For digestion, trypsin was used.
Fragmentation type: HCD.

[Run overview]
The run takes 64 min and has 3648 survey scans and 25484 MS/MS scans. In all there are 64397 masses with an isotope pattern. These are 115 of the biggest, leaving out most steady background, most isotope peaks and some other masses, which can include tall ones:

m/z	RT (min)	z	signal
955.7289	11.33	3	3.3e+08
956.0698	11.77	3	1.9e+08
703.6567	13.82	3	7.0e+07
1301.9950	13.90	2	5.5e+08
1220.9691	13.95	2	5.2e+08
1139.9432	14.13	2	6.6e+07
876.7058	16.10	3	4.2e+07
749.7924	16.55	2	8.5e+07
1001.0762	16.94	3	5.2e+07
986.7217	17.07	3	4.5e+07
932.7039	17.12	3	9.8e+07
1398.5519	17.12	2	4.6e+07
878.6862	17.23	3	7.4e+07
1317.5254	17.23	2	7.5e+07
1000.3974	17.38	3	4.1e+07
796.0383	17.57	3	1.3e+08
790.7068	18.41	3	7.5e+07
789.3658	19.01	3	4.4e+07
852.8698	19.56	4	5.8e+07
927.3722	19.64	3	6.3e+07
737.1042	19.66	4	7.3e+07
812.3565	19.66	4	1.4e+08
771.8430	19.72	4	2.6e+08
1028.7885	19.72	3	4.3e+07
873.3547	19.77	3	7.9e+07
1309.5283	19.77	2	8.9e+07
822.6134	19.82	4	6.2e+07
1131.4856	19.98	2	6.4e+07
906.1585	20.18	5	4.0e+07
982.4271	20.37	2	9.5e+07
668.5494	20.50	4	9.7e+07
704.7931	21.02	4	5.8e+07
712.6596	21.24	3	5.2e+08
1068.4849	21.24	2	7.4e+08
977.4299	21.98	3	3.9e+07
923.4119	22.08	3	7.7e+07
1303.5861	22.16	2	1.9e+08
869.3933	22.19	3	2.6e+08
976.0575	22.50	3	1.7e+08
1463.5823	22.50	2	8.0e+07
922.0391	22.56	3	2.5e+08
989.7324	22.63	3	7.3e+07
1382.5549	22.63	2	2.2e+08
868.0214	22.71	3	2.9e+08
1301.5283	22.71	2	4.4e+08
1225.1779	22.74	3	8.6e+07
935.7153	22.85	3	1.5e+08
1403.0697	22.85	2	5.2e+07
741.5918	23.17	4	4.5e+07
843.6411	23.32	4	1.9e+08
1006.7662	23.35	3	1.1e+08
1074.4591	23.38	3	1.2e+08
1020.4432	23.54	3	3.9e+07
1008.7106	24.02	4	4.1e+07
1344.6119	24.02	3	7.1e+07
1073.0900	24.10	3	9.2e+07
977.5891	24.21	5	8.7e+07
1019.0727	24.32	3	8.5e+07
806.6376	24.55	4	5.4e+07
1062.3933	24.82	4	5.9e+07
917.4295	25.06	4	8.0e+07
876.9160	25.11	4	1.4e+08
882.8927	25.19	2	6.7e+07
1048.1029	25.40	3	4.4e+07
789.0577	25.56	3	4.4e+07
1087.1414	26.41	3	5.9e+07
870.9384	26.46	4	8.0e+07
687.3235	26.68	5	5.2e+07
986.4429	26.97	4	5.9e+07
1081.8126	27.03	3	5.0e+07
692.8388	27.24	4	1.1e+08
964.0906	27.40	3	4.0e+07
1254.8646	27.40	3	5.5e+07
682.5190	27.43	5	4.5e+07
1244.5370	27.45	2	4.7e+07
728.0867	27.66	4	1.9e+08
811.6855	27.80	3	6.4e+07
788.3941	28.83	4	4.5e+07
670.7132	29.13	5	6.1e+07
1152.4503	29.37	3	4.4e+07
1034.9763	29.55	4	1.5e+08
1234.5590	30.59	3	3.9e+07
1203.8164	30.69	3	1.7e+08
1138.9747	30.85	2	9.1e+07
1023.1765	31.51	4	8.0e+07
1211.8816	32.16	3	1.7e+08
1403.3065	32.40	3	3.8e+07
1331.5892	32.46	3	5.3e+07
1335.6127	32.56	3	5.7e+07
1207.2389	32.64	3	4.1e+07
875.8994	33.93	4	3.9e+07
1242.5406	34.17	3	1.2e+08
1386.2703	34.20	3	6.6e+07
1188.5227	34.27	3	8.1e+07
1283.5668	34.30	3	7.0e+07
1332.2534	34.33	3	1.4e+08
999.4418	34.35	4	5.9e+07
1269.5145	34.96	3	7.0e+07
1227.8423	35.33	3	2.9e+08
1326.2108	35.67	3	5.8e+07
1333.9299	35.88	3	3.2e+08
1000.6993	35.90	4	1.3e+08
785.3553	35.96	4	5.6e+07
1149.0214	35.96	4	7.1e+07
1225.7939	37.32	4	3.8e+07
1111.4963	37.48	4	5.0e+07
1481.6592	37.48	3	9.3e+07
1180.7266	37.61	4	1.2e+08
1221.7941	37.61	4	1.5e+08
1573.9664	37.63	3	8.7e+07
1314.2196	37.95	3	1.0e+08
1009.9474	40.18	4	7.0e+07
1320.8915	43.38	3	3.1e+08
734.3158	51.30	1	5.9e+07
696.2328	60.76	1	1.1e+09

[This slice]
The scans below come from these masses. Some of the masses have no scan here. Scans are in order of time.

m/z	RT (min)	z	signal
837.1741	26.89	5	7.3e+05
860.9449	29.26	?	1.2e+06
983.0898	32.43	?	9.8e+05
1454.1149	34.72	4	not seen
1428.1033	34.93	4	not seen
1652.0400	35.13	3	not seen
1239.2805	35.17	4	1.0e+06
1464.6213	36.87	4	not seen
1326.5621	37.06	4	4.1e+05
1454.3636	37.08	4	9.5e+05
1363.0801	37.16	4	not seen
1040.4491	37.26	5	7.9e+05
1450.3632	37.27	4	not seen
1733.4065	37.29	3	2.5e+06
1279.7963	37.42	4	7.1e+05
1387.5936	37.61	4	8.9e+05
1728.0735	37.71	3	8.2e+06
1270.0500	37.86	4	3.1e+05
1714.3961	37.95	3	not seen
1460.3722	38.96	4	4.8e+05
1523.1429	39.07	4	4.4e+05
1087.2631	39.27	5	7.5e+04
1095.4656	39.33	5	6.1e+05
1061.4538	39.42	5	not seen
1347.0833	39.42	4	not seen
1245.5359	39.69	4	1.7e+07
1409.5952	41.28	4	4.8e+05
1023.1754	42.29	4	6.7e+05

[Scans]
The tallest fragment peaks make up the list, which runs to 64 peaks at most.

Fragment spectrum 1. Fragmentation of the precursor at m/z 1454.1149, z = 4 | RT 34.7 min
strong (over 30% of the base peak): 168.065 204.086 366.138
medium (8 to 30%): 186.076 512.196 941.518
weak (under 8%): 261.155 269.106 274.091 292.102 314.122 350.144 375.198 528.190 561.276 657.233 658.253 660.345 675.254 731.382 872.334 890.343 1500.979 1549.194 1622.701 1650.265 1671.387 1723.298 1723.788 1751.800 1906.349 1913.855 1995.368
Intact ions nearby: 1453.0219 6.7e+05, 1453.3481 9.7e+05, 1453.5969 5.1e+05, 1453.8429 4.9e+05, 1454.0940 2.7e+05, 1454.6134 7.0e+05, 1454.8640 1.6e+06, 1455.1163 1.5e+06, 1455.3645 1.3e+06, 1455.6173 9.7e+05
Top hit: MHYDQSQPPYYN[Glycan:HexNAc5Hex6Fuc1NeuAc2]VTAM[Oxidation]NVPIAVWNGGK isolated at M+1 - 90%
Fragment matches: 204.086 (HexNAc oxonium), 366.138 (HexHexNAc oxonium), 168.065 (HexNAc-2H2O oxonium), 512.196 (HexHexNAcFuc oxonium), 186.076 (HexNAc-H2O oxonium), 941.518 (y9), 890.343 (b7), 1650.265 (Y1++), 1723.788 (Y1+Fuc++ 13C), 561.276 (y5), 274.091 (NeuAc-H2O oxonium), 528.190 (Hex2HexNAc oxonium), 731.382 (y7), 657.233 (HexHexNAcNeuAc oxonium), 1723.298 (Y1+Fuc++), 872.334 (b7-H2O), 269.106 (b2), 660.345 (y6), 292.102 (NeuAc oxonium), 375.198 (y4), 675.254 (b5), 261.155 (y3), 1913.855 (Y4++), 1751.800 (Y2++)

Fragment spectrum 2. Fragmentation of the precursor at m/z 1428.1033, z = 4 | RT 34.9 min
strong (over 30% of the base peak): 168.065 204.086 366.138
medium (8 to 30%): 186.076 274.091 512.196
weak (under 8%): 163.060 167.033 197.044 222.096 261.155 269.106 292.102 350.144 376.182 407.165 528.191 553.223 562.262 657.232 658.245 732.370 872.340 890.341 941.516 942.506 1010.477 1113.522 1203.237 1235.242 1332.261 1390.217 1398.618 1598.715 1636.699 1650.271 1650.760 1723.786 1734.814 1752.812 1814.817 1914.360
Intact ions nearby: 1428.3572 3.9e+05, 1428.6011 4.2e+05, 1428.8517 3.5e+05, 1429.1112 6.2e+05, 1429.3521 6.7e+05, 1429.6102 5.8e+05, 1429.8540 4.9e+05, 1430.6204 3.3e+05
Top hit: not identified

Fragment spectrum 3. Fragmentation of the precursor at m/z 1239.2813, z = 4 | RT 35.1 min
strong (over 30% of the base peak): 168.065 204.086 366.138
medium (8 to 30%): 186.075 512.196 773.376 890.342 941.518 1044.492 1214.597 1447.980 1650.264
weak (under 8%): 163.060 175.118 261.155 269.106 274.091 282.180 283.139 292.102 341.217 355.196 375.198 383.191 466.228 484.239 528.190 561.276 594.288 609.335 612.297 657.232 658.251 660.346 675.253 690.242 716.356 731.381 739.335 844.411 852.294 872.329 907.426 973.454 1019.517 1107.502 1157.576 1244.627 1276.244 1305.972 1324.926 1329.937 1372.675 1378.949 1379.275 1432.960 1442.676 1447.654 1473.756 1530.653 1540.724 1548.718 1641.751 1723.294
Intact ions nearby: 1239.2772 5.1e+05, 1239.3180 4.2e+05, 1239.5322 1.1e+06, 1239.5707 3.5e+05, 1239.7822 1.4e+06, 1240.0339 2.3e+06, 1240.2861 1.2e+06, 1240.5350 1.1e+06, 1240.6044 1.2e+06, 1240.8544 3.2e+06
Top hit: MHYDQSQPPYYN[Glycan:HexNAc3Hex5Fuc1NeuAc1]VTAM[Oxidation]NVPIAVWNGGK isolated at M+1 - 90%
Fragment matches: 204.086 (HexNAc oxonium), 366.138 (HexHexNAc oxonium), 168.065 (HexNAc-2H2O oxonium), 186.075 (HexNAc-H2O oxonium), 941.518 (y9), 1650.264 (Y1++), 512.196 (HexHexNAcFuc oxonium), 890.342 (b7), 561.276 (y5), 274.091 (NeuAc-H2O oxonium), 528.190 (Hex2HexNAc oxonium), 1723.294 (Y1+Fuc++), 731.381 (y7), 872.329 (b7-H2O), 375.198 (y4), 269.106 (b2), 660.346 (y6), 657.232 (HexHexNAcNeuAc oxonium), 1276.244 (Y4+++), 1548.718 (Y0++), 292.102 (NeuAc oxonium), 261.155 (y3), 1473.756 (y14), 675.253 (b5), 282.180 (internal PIA)

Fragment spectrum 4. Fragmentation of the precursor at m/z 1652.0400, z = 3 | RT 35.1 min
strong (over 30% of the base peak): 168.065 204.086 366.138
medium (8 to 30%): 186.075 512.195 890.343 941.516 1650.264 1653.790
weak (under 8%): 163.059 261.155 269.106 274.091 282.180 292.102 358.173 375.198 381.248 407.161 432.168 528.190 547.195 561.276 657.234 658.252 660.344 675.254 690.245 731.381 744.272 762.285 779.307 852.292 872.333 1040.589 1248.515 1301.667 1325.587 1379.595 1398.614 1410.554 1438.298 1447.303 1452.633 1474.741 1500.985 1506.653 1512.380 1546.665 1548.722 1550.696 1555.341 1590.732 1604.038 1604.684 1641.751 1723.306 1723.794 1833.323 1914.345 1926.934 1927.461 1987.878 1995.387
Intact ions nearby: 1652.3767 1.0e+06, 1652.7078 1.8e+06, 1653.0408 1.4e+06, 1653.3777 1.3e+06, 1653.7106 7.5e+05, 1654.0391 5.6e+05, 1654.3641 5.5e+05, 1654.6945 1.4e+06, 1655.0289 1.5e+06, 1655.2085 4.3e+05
Top hit: MHYDQSQPPYYN[Glycan:HexNAc3Hex5Fuc1NeuAc1]VTAM[Oxidation]NVPIAVWNGGK isolated at M+1 - 90%
Fragment matches: 204.086 (HexNAc oxonium), 366.138 (HexHexNAc oxonium), 168.065 (HexNAc-2H2O oxonium), 186.075 (HexNAc-H2O oxonium), 512.195 (HexHexNAcFuc oxonium), 941.516 (y9), 1650.264 (Y1++), 890.343 (b7), 561.276 (y5), 269.106 (b2), 528.190 (Hex2HexNAc oxonium), 375.198 (y4), 274.091 (NeuAc-H2O oxonium), 872.333 (b7-H2O), 261.155 (y3), 731.381 (y7), 660.344 (y6), 657.234 (HexHexNAcNeuAc oxonium), 282.180 (internal PIA), 432.168 (b3), 675.254 (b5), 292.102 (NeuAc oxonium), 1548.722 (Y0++), 381.248 (internal VPIA), 547.195 (b4), 744.272 (b6-H2O), 762.285 (b6), 358.173 (y4-NH3), 1301.667 (y12), 1040.589 (y10)

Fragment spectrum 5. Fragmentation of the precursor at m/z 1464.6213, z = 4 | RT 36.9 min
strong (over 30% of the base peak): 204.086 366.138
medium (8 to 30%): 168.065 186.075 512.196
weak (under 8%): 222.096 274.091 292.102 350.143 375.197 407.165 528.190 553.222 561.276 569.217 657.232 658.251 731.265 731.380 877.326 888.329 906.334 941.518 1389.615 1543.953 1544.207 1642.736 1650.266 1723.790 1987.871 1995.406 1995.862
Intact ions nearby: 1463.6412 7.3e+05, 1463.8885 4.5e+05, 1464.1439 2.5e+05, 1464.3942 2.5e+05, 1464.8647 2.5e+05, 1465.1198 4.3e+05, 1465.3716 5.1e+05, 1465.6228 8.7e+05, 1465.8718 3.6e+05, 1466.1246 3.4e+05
Top hit: no peptide assigned

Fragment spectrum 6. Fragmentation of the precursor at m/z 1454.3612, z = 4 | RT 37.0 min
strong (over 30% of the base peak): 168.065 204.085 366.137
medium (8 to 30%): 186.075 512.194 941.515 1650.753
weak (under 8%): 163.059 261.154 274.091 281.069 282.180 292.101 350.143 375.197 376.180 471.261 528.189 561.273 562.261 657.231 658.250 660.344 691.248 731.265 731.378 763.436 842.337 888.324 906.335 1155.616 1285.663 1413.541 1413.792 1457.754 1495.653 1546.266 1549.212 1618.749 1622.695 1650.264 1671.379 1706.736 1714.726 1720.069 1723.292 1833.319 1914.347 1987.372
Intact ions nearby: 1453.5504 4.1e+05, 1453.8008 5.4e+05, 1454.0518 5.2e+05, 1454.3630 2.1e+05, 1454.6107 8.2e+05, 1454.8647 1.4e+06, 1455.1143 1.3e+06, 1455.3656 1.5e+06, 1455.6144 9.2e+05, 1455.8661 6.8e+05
Top hit: M[Oxidation]HYDQSQPPYYN[Glycan:HexNAc5Hex6Fuc1NeuAc2]VTAMNVPIAVWNGGK isolated at M+2 - 90%
Fragment matches: 204.085 (HexNAc oxonium), 366.137 (HexHexNAc oxonium), 168.065 (HexNAc-2H2O oxonium), 186.075 (HexNAc-H2O oxonium), 512.194 (HexHexNAcFuc oxonium), 941.515 (y9), 1650.753 (Y1++ 13C), 274.091 (NeuAc-H2O oxonium), 906.335 (b7), 657.231 (HexHexNAcNeuAc oxonium), 528.189 (Hex2HexNAc oxonium), 1650.264 (Y1++), 561.273 (y5), 292.101 (NeuAc oxonium), 1723.292 (Y1+Fuc++), 888.324 (b7-H2O), 731.378 (y7), 261.154 (y3), 660.344 (y6), 375.197 (y4), 282.180 (internal PIA), 691.248 (b5), 471.261 (y9++), 842.337 (b7-CH4SO), 1457.754 (y14), 1285.663 (y12)

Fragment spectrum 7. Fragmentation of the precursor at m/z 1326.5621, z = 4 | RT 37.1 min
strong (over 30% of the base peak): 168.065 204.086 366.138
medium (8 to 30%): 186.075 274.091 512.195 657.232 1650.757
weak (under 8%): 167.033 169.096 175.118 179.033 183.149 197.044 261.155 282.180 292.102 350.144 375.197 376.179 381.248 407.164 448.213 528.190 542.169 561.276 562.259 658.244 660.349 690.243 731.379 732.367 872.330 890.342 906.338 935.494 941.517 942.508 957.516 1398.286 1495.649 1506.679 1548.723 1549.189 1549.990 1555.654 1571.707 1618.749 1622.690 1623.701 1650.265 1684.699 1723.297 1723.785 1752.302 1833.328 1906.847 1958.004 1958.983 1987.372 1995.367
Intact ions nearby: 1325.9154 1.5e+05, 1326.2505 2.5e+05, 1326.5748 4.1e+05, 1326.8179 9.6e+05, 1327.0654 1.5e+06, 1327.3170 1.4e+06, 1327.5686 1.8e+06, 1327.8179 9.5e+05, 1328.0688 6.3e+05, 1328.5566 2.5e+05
Top hit: none found

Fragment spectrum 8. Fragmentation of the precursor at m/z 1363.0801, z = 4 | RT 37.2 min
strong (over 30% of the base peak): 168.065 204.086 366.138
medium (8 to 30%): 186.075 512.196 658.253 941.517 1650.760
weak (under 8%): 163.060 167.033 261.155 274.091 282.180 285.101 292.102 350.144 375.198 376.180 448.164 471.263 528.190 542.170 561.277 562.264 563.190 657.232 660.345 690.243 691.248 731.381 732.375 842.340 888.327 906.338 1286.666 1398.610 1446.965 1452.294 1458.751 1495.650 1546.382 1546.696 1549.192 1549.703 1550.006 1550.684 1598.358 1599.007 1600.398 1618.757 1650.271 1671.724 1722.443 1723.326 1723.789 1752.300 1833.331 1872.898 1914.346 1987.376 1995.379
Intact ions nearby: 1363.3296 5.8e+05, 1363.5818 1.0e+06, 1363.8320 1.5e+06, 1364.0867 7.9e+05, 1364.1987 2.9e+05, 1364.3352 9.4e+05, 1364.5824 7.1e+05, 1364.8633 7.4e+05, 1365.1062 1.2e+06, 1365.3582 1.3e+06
Top hit: unidentified

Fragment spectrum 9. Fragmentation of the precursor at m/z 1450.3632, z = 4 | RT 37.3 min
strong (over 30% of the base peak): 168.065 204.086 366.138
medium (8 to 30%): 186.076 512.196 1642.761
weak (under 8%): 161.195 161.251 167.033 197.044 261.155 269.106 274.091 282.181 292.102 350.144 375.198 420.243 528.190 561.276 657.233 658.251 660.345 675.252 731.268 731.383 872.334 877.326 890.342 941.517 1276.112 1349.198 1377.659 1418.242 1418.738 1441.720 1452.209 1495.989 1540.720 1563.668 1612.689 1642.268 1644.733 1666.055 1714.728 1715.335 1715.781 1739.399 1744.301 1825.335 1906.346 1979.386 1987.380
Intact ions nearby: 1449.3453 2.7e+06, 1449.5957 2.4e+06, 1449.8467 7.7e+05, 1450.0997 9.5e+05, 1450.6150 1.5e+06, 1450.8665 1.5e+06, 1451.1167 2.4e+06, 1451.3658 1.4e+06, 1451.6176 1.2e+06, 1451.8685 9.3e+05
Top hit: MHYDQSQPPYYN[Glycan:HexNAc5Hex6Fuc1NeuAc2]VTAMNVPIAVWNGGK isolated at M+2 - 90%
Fragment matches: 204.086 (HexNAc oxonium), 366.138 (HexHexNAc oxonium), 168.065 (HexNAc-2H2O oxonium), 186.076 (HexNAc-H2O oxonium), 512.196 (HexHexNAcFuc oxonium), 1642.761 (Y1++ 13C), 941.517 (y9), 274.091 (NeuAc-H2O oxonium), 890.342 (b7), 561.276 (y5), 657.233 (HexHexNAcNeuAc oxonium), 528.190 (Hex2HexNAc oxonium), 1642.268 (Y1++), 292.102 (NeuAc oxonium), 872.334 (b7-H2O), 269.106 (b2), 261.155 (y3), 660.345 (y6), 731.383 (y7), 375.198 (y4), 675.252 (b5), 282.181 (internal PIA), 1540.720 (Y0++)

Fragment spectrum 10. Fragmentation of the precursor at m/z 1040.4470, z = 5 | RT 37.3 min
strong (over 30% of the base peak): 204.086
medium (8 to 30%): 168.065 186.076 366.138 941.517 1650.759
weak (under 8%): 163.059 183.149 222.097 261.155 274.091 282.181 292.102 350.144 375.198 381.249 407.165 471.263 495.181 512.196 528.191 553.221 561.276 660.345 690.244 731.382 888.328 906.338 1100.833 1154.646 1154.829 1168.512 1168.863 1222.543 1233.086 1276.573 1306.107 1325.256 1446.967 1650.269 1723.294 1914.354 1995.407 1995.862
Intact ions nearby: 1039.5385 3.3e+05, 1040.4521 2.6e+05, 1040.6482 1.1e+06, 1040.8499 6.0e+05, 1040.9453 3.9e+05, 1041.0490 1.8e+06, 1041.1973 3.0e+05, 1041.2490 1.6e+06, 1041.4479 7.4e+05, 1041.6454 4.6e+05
Top hit: M[Oxidation]HYDQSQPPYYN[Glycan:HexNAc5Hex4Fuc1NeuAc1]VTAMNVPIAVWNGGK isolated at M+1 - 90%
Fragment matches: 204.086 (HexNAc oxonium), 366.138 (HexHexNAc oxonium), 168.065 (HexNAc-2H2O oxonium), 186.076 (HexNAc-H2O oxonium), 941.517 (y9), 1650.759 (Y1++ 13C), 274.091 (NeuAc-H2O oxonium), 471.263 (y9++), 906.338 (b7), 512.196 (HexHexNAcFuc oxonium), 1650.269 (Y1++), 561.276 (y5), 528.191 (Hex2HexNAc oxonium), 731.382 (y7), 375.198 (y4), 660.345 (y6), 292.102 (NeuAc oxonium), 888.328 (b7-H2O), 1723.294 (Y1+Fuc++), 261.155 (y3), 381.249 (internal VPIA), 282.181 (internal PIA)

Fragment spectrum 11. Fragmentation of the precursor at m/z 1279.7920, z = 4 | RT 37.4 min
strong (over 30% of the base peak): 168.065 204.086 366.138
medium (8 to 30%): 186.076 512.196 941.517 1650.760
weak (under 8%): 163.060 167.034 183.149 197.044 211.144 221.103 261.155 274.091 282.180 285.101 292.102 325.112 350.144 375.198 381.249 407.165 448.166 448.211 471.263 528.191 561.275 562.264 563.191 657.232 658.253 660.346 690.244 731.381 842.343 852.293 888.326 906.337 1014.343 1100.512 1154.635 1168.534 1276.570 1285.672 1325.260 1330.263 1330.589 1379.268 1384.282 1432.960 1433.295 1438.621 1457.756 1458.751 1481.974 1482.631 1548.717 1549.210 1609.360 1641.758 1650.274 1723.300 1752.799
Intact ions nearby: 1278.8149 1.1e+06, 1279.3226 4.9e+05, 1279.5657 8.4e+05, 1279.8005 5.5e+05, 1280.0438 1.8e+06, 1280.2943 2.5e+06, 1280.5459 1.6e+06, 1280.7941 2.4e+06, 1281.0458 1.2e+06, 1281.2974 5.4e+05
Top hit: M[Oxidation]HYDQSQPPYYN[Glycan:HexNAc3Hex6Fuc1NeuAc1]VTAMNVPIAVWNGGK isolated at M+1 - 90%
Fragment matches: 204.086 (HexNAc oxonium), 366.138 (HexHexNAc oxonium), 168.065 (HexNAc-2H2O oxonium), 186.076 (HexNAc-H2O oxonium), 941.517 (y9), 512.196 (HexHexNAcFuc oxonium), 906.337 (b7), 274.091 (NeuAc-H2O oxonium), 528.191 (Hex2HexNAc oxonium), 1650.274 (Y1++), 561.275 (y5), 1330.589 (Y5+++ 13C), 292.102 (NeuAc oxonium), 731.381 (y7), 261.155 (y3), 1549.210 (Y0++ 13C), 1723.300 (Y1+Fuc++), 375.198 (y4), 471.263 (y9++), 657.232 (HexHexNAcNeuAc oxonium), 888.326 (b7-H2O), 660.346 (y6), 282.180 (internal PIA), 842.343 (b7-CH4SO), 285.101 (b2), 1458.751 (y14 13C), 1457.756 (y14), 183.149 (internal PI-CO), 1154.635 (y11), 1285.672 (y12), 563.191 (b4), 211.144 (internal PI), 1100.512 (Y1+++), 221.103 (b2-CH4SO), 381.249 (internal VPIA), 1548.717 (Y0++), 448.166 (b3), 1330.263 (Y5+++)

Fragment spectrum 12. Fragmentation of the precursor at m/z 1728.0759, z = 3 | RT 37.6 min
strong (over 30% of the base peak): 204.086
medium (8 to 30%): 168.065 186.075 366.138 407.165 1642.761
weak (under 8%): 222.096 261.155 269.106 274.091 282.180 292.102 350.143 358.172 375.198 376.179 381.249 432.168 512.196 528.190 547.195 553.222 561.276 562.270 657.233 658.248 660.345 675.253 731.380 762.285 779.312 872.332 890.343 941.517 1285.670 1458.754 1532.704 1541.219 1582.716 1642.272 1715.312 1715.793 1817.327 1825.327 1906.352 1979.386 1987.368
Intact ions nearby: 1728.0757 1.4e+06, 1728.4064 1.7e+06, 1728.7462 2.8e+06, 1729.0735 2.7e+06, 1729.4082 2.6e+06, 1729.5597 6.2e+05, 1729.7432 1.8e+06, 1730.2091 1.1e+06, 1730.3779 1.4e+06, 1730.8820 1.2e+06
Top hit: no peptide assigned

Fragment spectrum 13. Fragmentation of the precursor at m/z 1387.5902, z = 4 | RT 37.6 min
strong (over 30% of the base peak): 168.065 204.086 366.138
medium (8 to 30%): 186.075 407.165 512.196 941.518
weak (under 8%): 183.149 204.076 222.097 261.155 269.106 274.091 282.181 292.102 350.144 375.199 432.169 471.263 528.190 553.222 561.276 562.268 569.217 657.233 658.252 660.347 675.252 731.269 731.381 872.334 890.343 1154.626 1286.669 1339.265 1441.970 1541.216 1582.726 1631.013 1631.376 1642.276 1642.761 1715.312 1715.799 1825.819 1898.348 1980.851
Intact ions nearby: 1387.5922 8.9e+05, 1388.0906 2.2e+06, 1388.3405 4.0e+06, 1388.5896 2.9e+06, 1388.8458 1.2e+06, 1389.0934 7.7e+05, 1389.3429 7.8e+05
Top hit: none found

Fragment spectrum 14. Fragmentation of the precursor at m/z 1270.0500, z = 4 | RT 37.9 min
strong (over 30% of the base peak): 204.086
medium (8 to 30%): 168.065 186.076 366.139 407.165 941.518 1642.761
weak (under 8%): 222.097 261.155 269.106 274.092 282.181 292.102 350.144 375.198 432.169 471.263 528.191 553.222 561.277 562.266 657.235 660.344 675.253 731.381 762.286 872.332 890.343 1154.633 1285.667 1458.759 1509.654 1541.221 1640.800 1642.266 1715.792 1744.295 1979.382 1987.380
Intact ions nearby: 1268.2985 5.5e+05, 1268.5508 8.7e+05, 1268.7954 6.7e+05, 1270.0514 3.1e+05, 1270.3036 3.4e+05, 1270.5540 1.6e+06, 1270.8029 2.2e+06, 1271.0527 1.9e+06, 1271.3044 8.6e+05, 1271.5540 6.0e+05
Top hit: no peptide assigned

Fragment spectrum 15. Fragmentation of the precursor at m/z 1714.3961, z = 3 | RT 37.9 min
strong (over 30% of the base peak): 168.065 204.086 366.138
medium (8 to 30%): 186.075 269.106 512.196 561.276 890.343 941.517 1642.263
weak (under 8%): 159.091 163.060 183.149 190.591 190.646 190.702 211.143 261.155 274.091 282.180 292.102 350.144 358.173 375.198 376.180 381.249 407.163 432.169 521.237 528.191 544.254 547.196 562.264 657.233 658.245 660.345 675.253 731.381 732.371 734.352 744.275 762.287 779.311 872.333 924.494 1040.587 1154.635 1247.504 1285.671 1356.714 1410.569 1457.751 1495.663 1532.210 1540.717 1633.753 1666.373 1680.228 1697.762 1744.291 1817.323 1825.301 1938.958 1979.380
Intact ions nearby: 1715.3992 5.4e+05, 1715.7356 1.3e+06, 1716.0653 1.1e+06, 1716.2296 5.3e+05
Top hit: MHYDQSQPPYYN[Glycan:HexNAc4Hex5Fuc1NeuAc1]VTAMNVPIAVWNGGK isolated at M+1 - 90%
Fragment matches: 204.086 (HexNAc oxonium), 366.138 (HexHexNAc oxonium), 168.065 (HexNAc-2H2O oxonium), 1642.263 (Y1++), 186.075 (HexNAc-H2O oxonium), 941.517 (y9), 890.343 (b7), 561.276 (y5), 512.196 (HexHexNAcFuc oxonium), 269.106 (b2), 274.091 (NeuAc-H2O oxonium), 872.333 (b7-H2O), 261.155 (y3), 731.381 (y7), 432.169 (b3), 657.233 (HexHexNAcNeuAc oxonium), 282.180 (internal PIA), 375.198 (y4), 675.253 (b5), 528.191 (Hex2HexNAc oxonium), 547.196 (b4), 1540.717 (Y0++), 292.102 (NeuAc oxonium), 660.345 (y6), 762.287 (b6), 358.173 (y4-NH3), 744.275 (b6-H2O), 381.249 (internal VPIA), 1285.671 (y12), 1457.751 (y14), 211.143 (internal PI), 1154.635 (y11), 1040.587 (y10), 1410.569 (b11), 544.254 (y5-NH3), 924.494 (y9-NH3), 1356.714 (y13), 183.149 (internal PI-CO), 734.352 (internal PPYYNV), 521.237 (internal PPYY), 159.091 (W immonium), 1247.504 (b10)

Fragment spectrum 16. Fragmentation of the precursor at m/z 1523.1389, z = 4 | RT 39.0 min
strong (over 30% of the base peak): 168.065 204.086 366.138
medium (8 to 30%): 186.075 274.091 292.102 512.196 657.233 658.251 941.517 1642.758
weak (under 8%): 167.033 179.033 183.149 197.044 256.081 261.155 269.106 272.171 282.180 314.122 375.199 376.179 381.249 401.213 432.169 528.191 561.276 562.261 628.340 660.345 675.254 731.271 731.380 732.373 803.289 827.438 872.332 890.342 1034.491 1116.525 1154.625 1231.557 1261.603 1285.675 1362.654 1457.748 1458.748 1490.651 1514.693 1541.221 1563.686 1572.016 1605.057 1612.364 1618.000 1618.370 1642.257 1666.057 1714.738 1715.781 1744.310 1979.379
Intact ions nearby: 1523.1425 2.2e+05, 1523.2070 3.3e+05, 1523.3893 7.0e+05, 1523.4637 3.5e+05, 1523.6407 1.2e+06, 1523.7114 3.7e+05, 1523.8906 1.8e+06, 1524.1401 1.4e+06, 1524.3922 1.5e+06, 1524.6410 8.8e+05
Top hit: unknown

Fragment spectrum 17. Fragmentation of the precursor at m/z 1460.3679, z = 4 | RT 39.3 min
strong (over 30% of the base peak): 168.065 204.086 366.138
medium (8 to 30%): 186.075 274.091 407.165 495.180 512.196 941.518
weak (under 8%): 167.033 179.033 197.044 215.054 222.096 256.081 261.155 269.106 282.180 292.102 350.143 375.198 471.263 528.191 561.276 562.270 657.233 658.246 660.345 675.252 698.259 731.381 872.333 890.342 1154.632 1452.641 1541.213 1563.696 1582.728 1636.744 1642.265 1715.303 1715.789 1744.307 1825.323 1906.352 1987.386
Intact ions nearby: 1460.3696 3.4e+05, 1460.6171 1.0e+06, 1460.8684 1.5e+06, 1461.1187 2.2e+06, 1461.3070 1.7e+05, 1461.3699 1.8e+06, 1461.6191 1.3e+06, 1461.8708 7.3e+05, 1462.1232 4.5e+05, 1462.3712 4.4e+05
Top hit: no confident match

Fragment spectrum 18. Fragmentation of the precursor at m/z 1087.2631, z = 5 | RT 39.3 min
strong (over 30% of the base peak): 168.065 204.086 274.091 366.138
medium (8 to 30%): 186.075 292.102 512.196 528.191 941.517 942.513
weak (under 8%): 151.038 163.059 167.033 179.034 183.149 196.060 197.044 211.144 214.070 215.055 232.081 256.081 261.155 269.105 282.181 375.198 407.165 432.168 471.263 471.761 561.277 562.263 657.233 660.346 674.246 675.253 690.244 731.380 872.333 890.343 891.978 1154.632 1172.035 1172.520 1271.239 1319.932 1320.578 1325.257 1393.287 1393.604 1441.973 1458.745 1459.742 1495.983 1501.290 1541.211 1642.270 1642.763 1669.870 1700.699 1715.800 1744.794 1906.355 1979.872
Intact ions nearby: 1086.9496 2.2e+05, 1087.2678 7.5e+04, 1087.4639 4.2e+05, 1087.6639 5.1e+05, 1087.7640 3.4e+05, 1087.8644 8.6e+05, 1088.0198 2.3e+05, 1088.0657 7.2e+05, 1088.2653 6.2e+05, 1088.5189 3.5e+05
Top hit: unknown

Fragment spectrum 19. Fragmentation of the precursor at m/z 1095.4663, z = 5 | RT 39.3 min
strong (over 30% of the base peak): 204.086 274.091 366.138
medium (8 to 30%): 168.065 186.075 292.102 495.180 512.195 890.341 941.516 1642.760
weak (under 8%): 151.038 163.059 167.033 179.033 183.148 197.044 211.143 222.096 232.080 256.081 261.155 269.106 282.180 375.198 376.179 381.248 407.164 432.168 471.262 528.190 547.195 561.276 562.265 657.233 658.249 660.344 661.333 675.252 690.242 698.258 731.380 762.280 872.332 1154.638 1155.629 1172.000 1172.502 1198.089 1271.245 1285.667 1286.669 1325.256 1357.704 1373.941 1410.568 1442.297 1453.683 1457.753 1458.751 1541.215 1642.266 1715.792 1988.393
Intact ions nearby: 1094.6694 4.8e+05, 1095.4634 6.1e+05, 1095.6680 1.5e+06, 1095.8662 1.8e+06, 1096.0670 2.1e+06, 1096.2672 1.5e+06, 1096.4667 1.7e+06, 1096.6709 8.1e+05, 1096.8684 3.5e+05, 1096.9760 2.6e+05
Top hit: no peptide assigned

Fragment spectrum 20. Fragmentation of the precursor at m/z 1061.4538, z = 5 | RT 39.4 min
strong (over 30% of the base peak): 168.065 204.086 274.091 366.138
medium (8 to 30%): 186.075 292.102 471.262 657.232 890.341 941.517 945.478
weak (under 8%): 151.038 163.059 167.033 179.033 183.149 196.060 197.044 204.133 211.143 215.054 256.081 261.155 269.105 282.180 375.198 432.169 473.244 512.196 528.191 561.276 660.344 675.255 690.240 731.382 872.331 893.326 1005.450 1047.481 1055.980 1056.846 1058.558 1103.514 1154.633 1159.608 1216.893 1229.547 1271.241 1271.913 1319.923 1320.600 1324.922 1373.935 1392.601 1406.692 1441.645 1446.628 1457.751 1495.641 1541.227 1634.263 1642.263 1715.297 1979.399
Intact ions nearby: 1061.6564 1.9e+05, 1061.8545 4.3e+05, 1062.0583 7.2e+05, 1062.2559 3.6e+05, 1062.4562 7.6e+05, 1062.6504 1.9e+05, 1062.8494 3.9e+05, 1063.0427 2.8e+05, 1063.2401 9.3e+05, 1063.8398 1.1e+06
Top hit: MHYDQSQPPYYN[Glycan:HexNAc4Hex6Fuc1NeuAc1]VTAMNVPIAVWNGGK isolated at M+1 - 90%
Fragment matches: 204.086 (HexNAc oxonium), 366.138 (HexHexNAc oxonium), 168.065 (HexNAc-2H2O oxonium), 274.091 (NeuAc-H2O oxonium), 186.075 (HexNAc-H2O oxonium), 941.517 (y9), 292.102 (NeuAc oxonium), 890.341 (b7), 471.262 (y9++), 657.232 (HexHexNAcNeuAc oxonium), 512.196 (HexHexNAcFuc oxonium), 528.191 (Hex2HexNAc oxonium), 1642.263 (Y1++), 561.276 (y5), 731.382 (y7), 269.105 (b2), 872.331 (b7-H2O), 375.198 (y4), 282.180 (internal PIA), 660.344 (y6), 183.149 (internal PI-CO), 261.155 (y3), 1457.751 (y14), 1154.633 (y11), 675.255 (b5), 211.143 (internal PI), 432.169 (b3), 1715.297 (Y1+Fuc++), 1324.922 (Y5+++), 204.133 (y2), 1216.893 (Y3+++)

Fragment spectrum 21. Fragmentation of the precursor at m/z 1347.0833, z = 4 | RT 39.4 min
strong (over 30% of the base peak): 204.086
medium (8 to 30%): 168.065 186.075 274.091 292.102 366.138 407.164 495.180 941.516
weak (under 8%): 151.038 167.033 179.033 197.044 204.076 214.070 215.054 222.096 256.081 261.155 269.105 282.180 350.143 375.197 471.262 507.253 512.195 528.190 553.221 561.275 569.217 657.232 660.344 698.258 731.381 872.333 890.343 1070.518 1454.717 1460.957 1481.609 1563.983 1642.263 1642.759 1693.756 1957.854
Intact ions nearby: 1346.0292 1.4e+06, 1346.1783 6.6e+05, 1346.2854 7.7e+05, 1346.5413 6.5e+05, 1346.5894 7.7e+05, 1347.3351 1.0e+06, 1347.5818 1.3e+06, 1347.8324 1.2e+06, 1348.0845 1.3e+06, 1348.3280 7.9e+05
Top hit: unidentified

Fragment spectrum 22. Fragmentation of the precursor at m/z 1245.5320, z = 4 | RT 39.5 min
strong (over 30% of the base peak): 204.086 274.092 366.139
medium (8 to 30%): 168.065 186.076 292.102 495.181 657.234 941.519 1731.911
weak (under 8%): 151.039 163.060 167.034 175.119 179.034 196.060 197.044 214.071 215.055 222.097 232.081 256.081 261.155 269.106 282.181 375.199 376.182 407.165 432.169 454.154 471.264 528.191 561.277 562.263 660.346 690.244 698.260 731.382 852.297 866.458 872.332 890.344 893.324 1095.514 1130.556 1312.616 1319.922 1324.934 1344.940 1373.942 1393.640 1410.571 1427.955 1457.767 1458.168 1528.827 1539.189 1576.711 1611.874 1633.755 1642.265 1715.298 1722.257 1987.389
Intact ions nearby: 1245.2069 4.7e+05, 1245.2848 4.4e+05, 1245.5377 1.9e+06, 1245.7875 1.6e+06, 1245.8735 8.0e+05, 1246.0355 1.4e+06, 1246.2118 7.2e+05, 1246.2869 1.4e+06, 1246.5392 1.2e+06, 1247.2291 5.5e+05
Top hit: MHYDQSQPPYYN[Glycan:HexNAc4Hex4Fuc1NeuAc1]VTAMNVPIAVWNGGK isolated at M+1 - 90%
Fragment matches: 204.086 (HexNAc oxonium), 274.092 (NeuAc-H2O oxonium), 366.139 (HexHexNAc oxonium), 168.065 (HexNAc-2H2O oxonium), 186.076 (HexNAc-H2O oxonium), 292.102 (NeuAc oxonium), 657.234 (HexHexNAcNeuAc oxonium), 941.519 (y9), 1642.265 (Y1++), 890.344 (b7), 528.191 (Hex2HexNAc oxonium), 561.277 (y5), 1715.298 (Y1+Fuc++), 731.382 (y7), 872.332 (b7-H2O), 269.106 (b2), 375.199 (y4), 1324.934 (Y5+++), 261.155 (y3), 282.181 (internal PIA), 471.264 (y9++), 1457.767 (y14), 660.346 (y6), 432.169 (b3), 1410.571 (b11)

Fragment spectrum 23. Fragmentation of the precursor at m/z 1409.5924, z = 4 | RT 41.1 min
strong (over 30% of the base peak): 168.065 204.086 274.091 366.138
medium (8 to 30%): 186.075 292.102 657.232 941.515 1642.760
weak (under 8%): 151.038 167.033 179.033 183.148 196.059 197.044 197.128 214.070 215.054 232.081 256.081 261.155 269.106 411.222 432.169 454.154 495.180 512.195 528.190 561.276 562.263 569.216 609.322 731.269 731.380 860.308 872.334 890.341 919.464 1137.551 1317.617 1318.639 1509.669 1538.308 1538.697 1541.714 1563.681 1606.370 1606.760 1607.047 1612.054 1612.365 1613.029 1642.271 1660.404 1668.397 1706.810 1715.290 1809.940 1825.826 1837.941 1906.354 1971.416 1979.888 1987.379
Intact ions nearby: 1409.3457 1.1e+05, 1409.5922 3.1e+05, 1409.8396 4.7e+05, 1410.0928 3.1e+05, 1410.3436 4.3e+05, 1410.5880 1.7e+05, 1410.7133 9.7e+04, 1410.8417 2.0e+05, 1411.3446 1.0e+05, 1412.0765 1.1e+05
Top hit: not identified

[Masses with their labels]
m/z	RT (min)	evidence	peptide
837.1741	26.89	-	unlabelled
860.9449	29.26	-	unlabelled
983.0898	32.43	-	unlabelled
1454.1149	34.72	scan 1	MHYDQSQPPYYN[Glycan:HexNAc5Hex6Fuc1NeuAc2]VTAM[Oxidation]NVPIAVWNGGK isolated at M+1
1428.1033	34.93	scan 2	unlabelled
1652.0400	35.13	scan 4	MHYDQSQPPYYN[Glycan:HexNAc3Hex5Fuc1NeuAc1]VTAM[Oxidation]NVPIAVWNGGK isolated at M+1
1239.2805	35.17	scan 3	MHYDQSQPPYYN[Glycan:HexNAc3Hex5Fuc1NeuAc1]VTAM[Oxidation]NVPIAVWNGGK isolated at M+1
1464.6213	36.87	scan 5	unlabelled
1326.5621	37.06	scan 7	unlabelled
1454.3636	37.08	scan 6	M[Oxidation]HYDQSQPPYYN[Glycan:HexNAc5Hex6Fuc1NeuAc2]VTAMNVPIAVWNGGK isolated at M+2
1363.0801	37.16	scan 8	unlabelled
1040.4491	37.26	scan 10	M[Oxidation]HYDQSQPPYYN[Glycan:HexNAc5Hex4Fuc1NeuAc1]VTAMNVPIAVWNGGK isolated at M+1
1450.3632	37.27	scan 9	MHYDQSQPPYYN[Glycan:HexNAc5Hex6Fuc1NeuAc2]VTAMNVPIAVWNGGK isolated at M+2
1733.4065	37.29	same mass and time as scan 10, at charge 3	M[Oxidation]HYDQSQPPYYN[Glycan:HexNAc5Hex4Fuc1NeuAc1]VTAMNVPIAVWNGGK isolated at M+1
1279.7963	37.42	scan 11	M[Oxidation]HYDQSQPPYYN[Glycan:HexNAc3Hex6Fuc1NeuAc1]VTAMNVPIAVWNGGK isolated at M+1
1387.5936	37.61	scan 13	unlabelled
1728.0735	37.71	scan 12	unlabelled
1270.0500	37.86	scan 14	unlabelled
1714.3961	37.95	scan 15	MHYDQSQPPYYN[Glycan:HexNAc4Hex5Fuc1NeuAc1]VTAMNVPIAVWNGGK isolated at M+1
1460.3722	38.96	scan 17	unlabelled
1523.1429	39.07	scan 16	unlabelled
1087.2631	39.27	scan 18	unlabelled
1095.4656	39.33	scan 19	unlabelled
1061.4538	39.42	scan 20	MHYDQSQPPYYN[Glycan:HexNAc4Hex6Fuc1NeuAc1]VTAMNVPIAVWNGGK isolated at M+1
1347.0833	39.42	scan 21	unlabelled
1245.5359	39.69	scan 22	MHYDQSQPPYYN[Glycan:HexNAc4Hex4Fuc1NeuAc1]VTAMNVPIAVWNGGK isolated at M+1
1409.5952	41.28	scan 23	unlabelled
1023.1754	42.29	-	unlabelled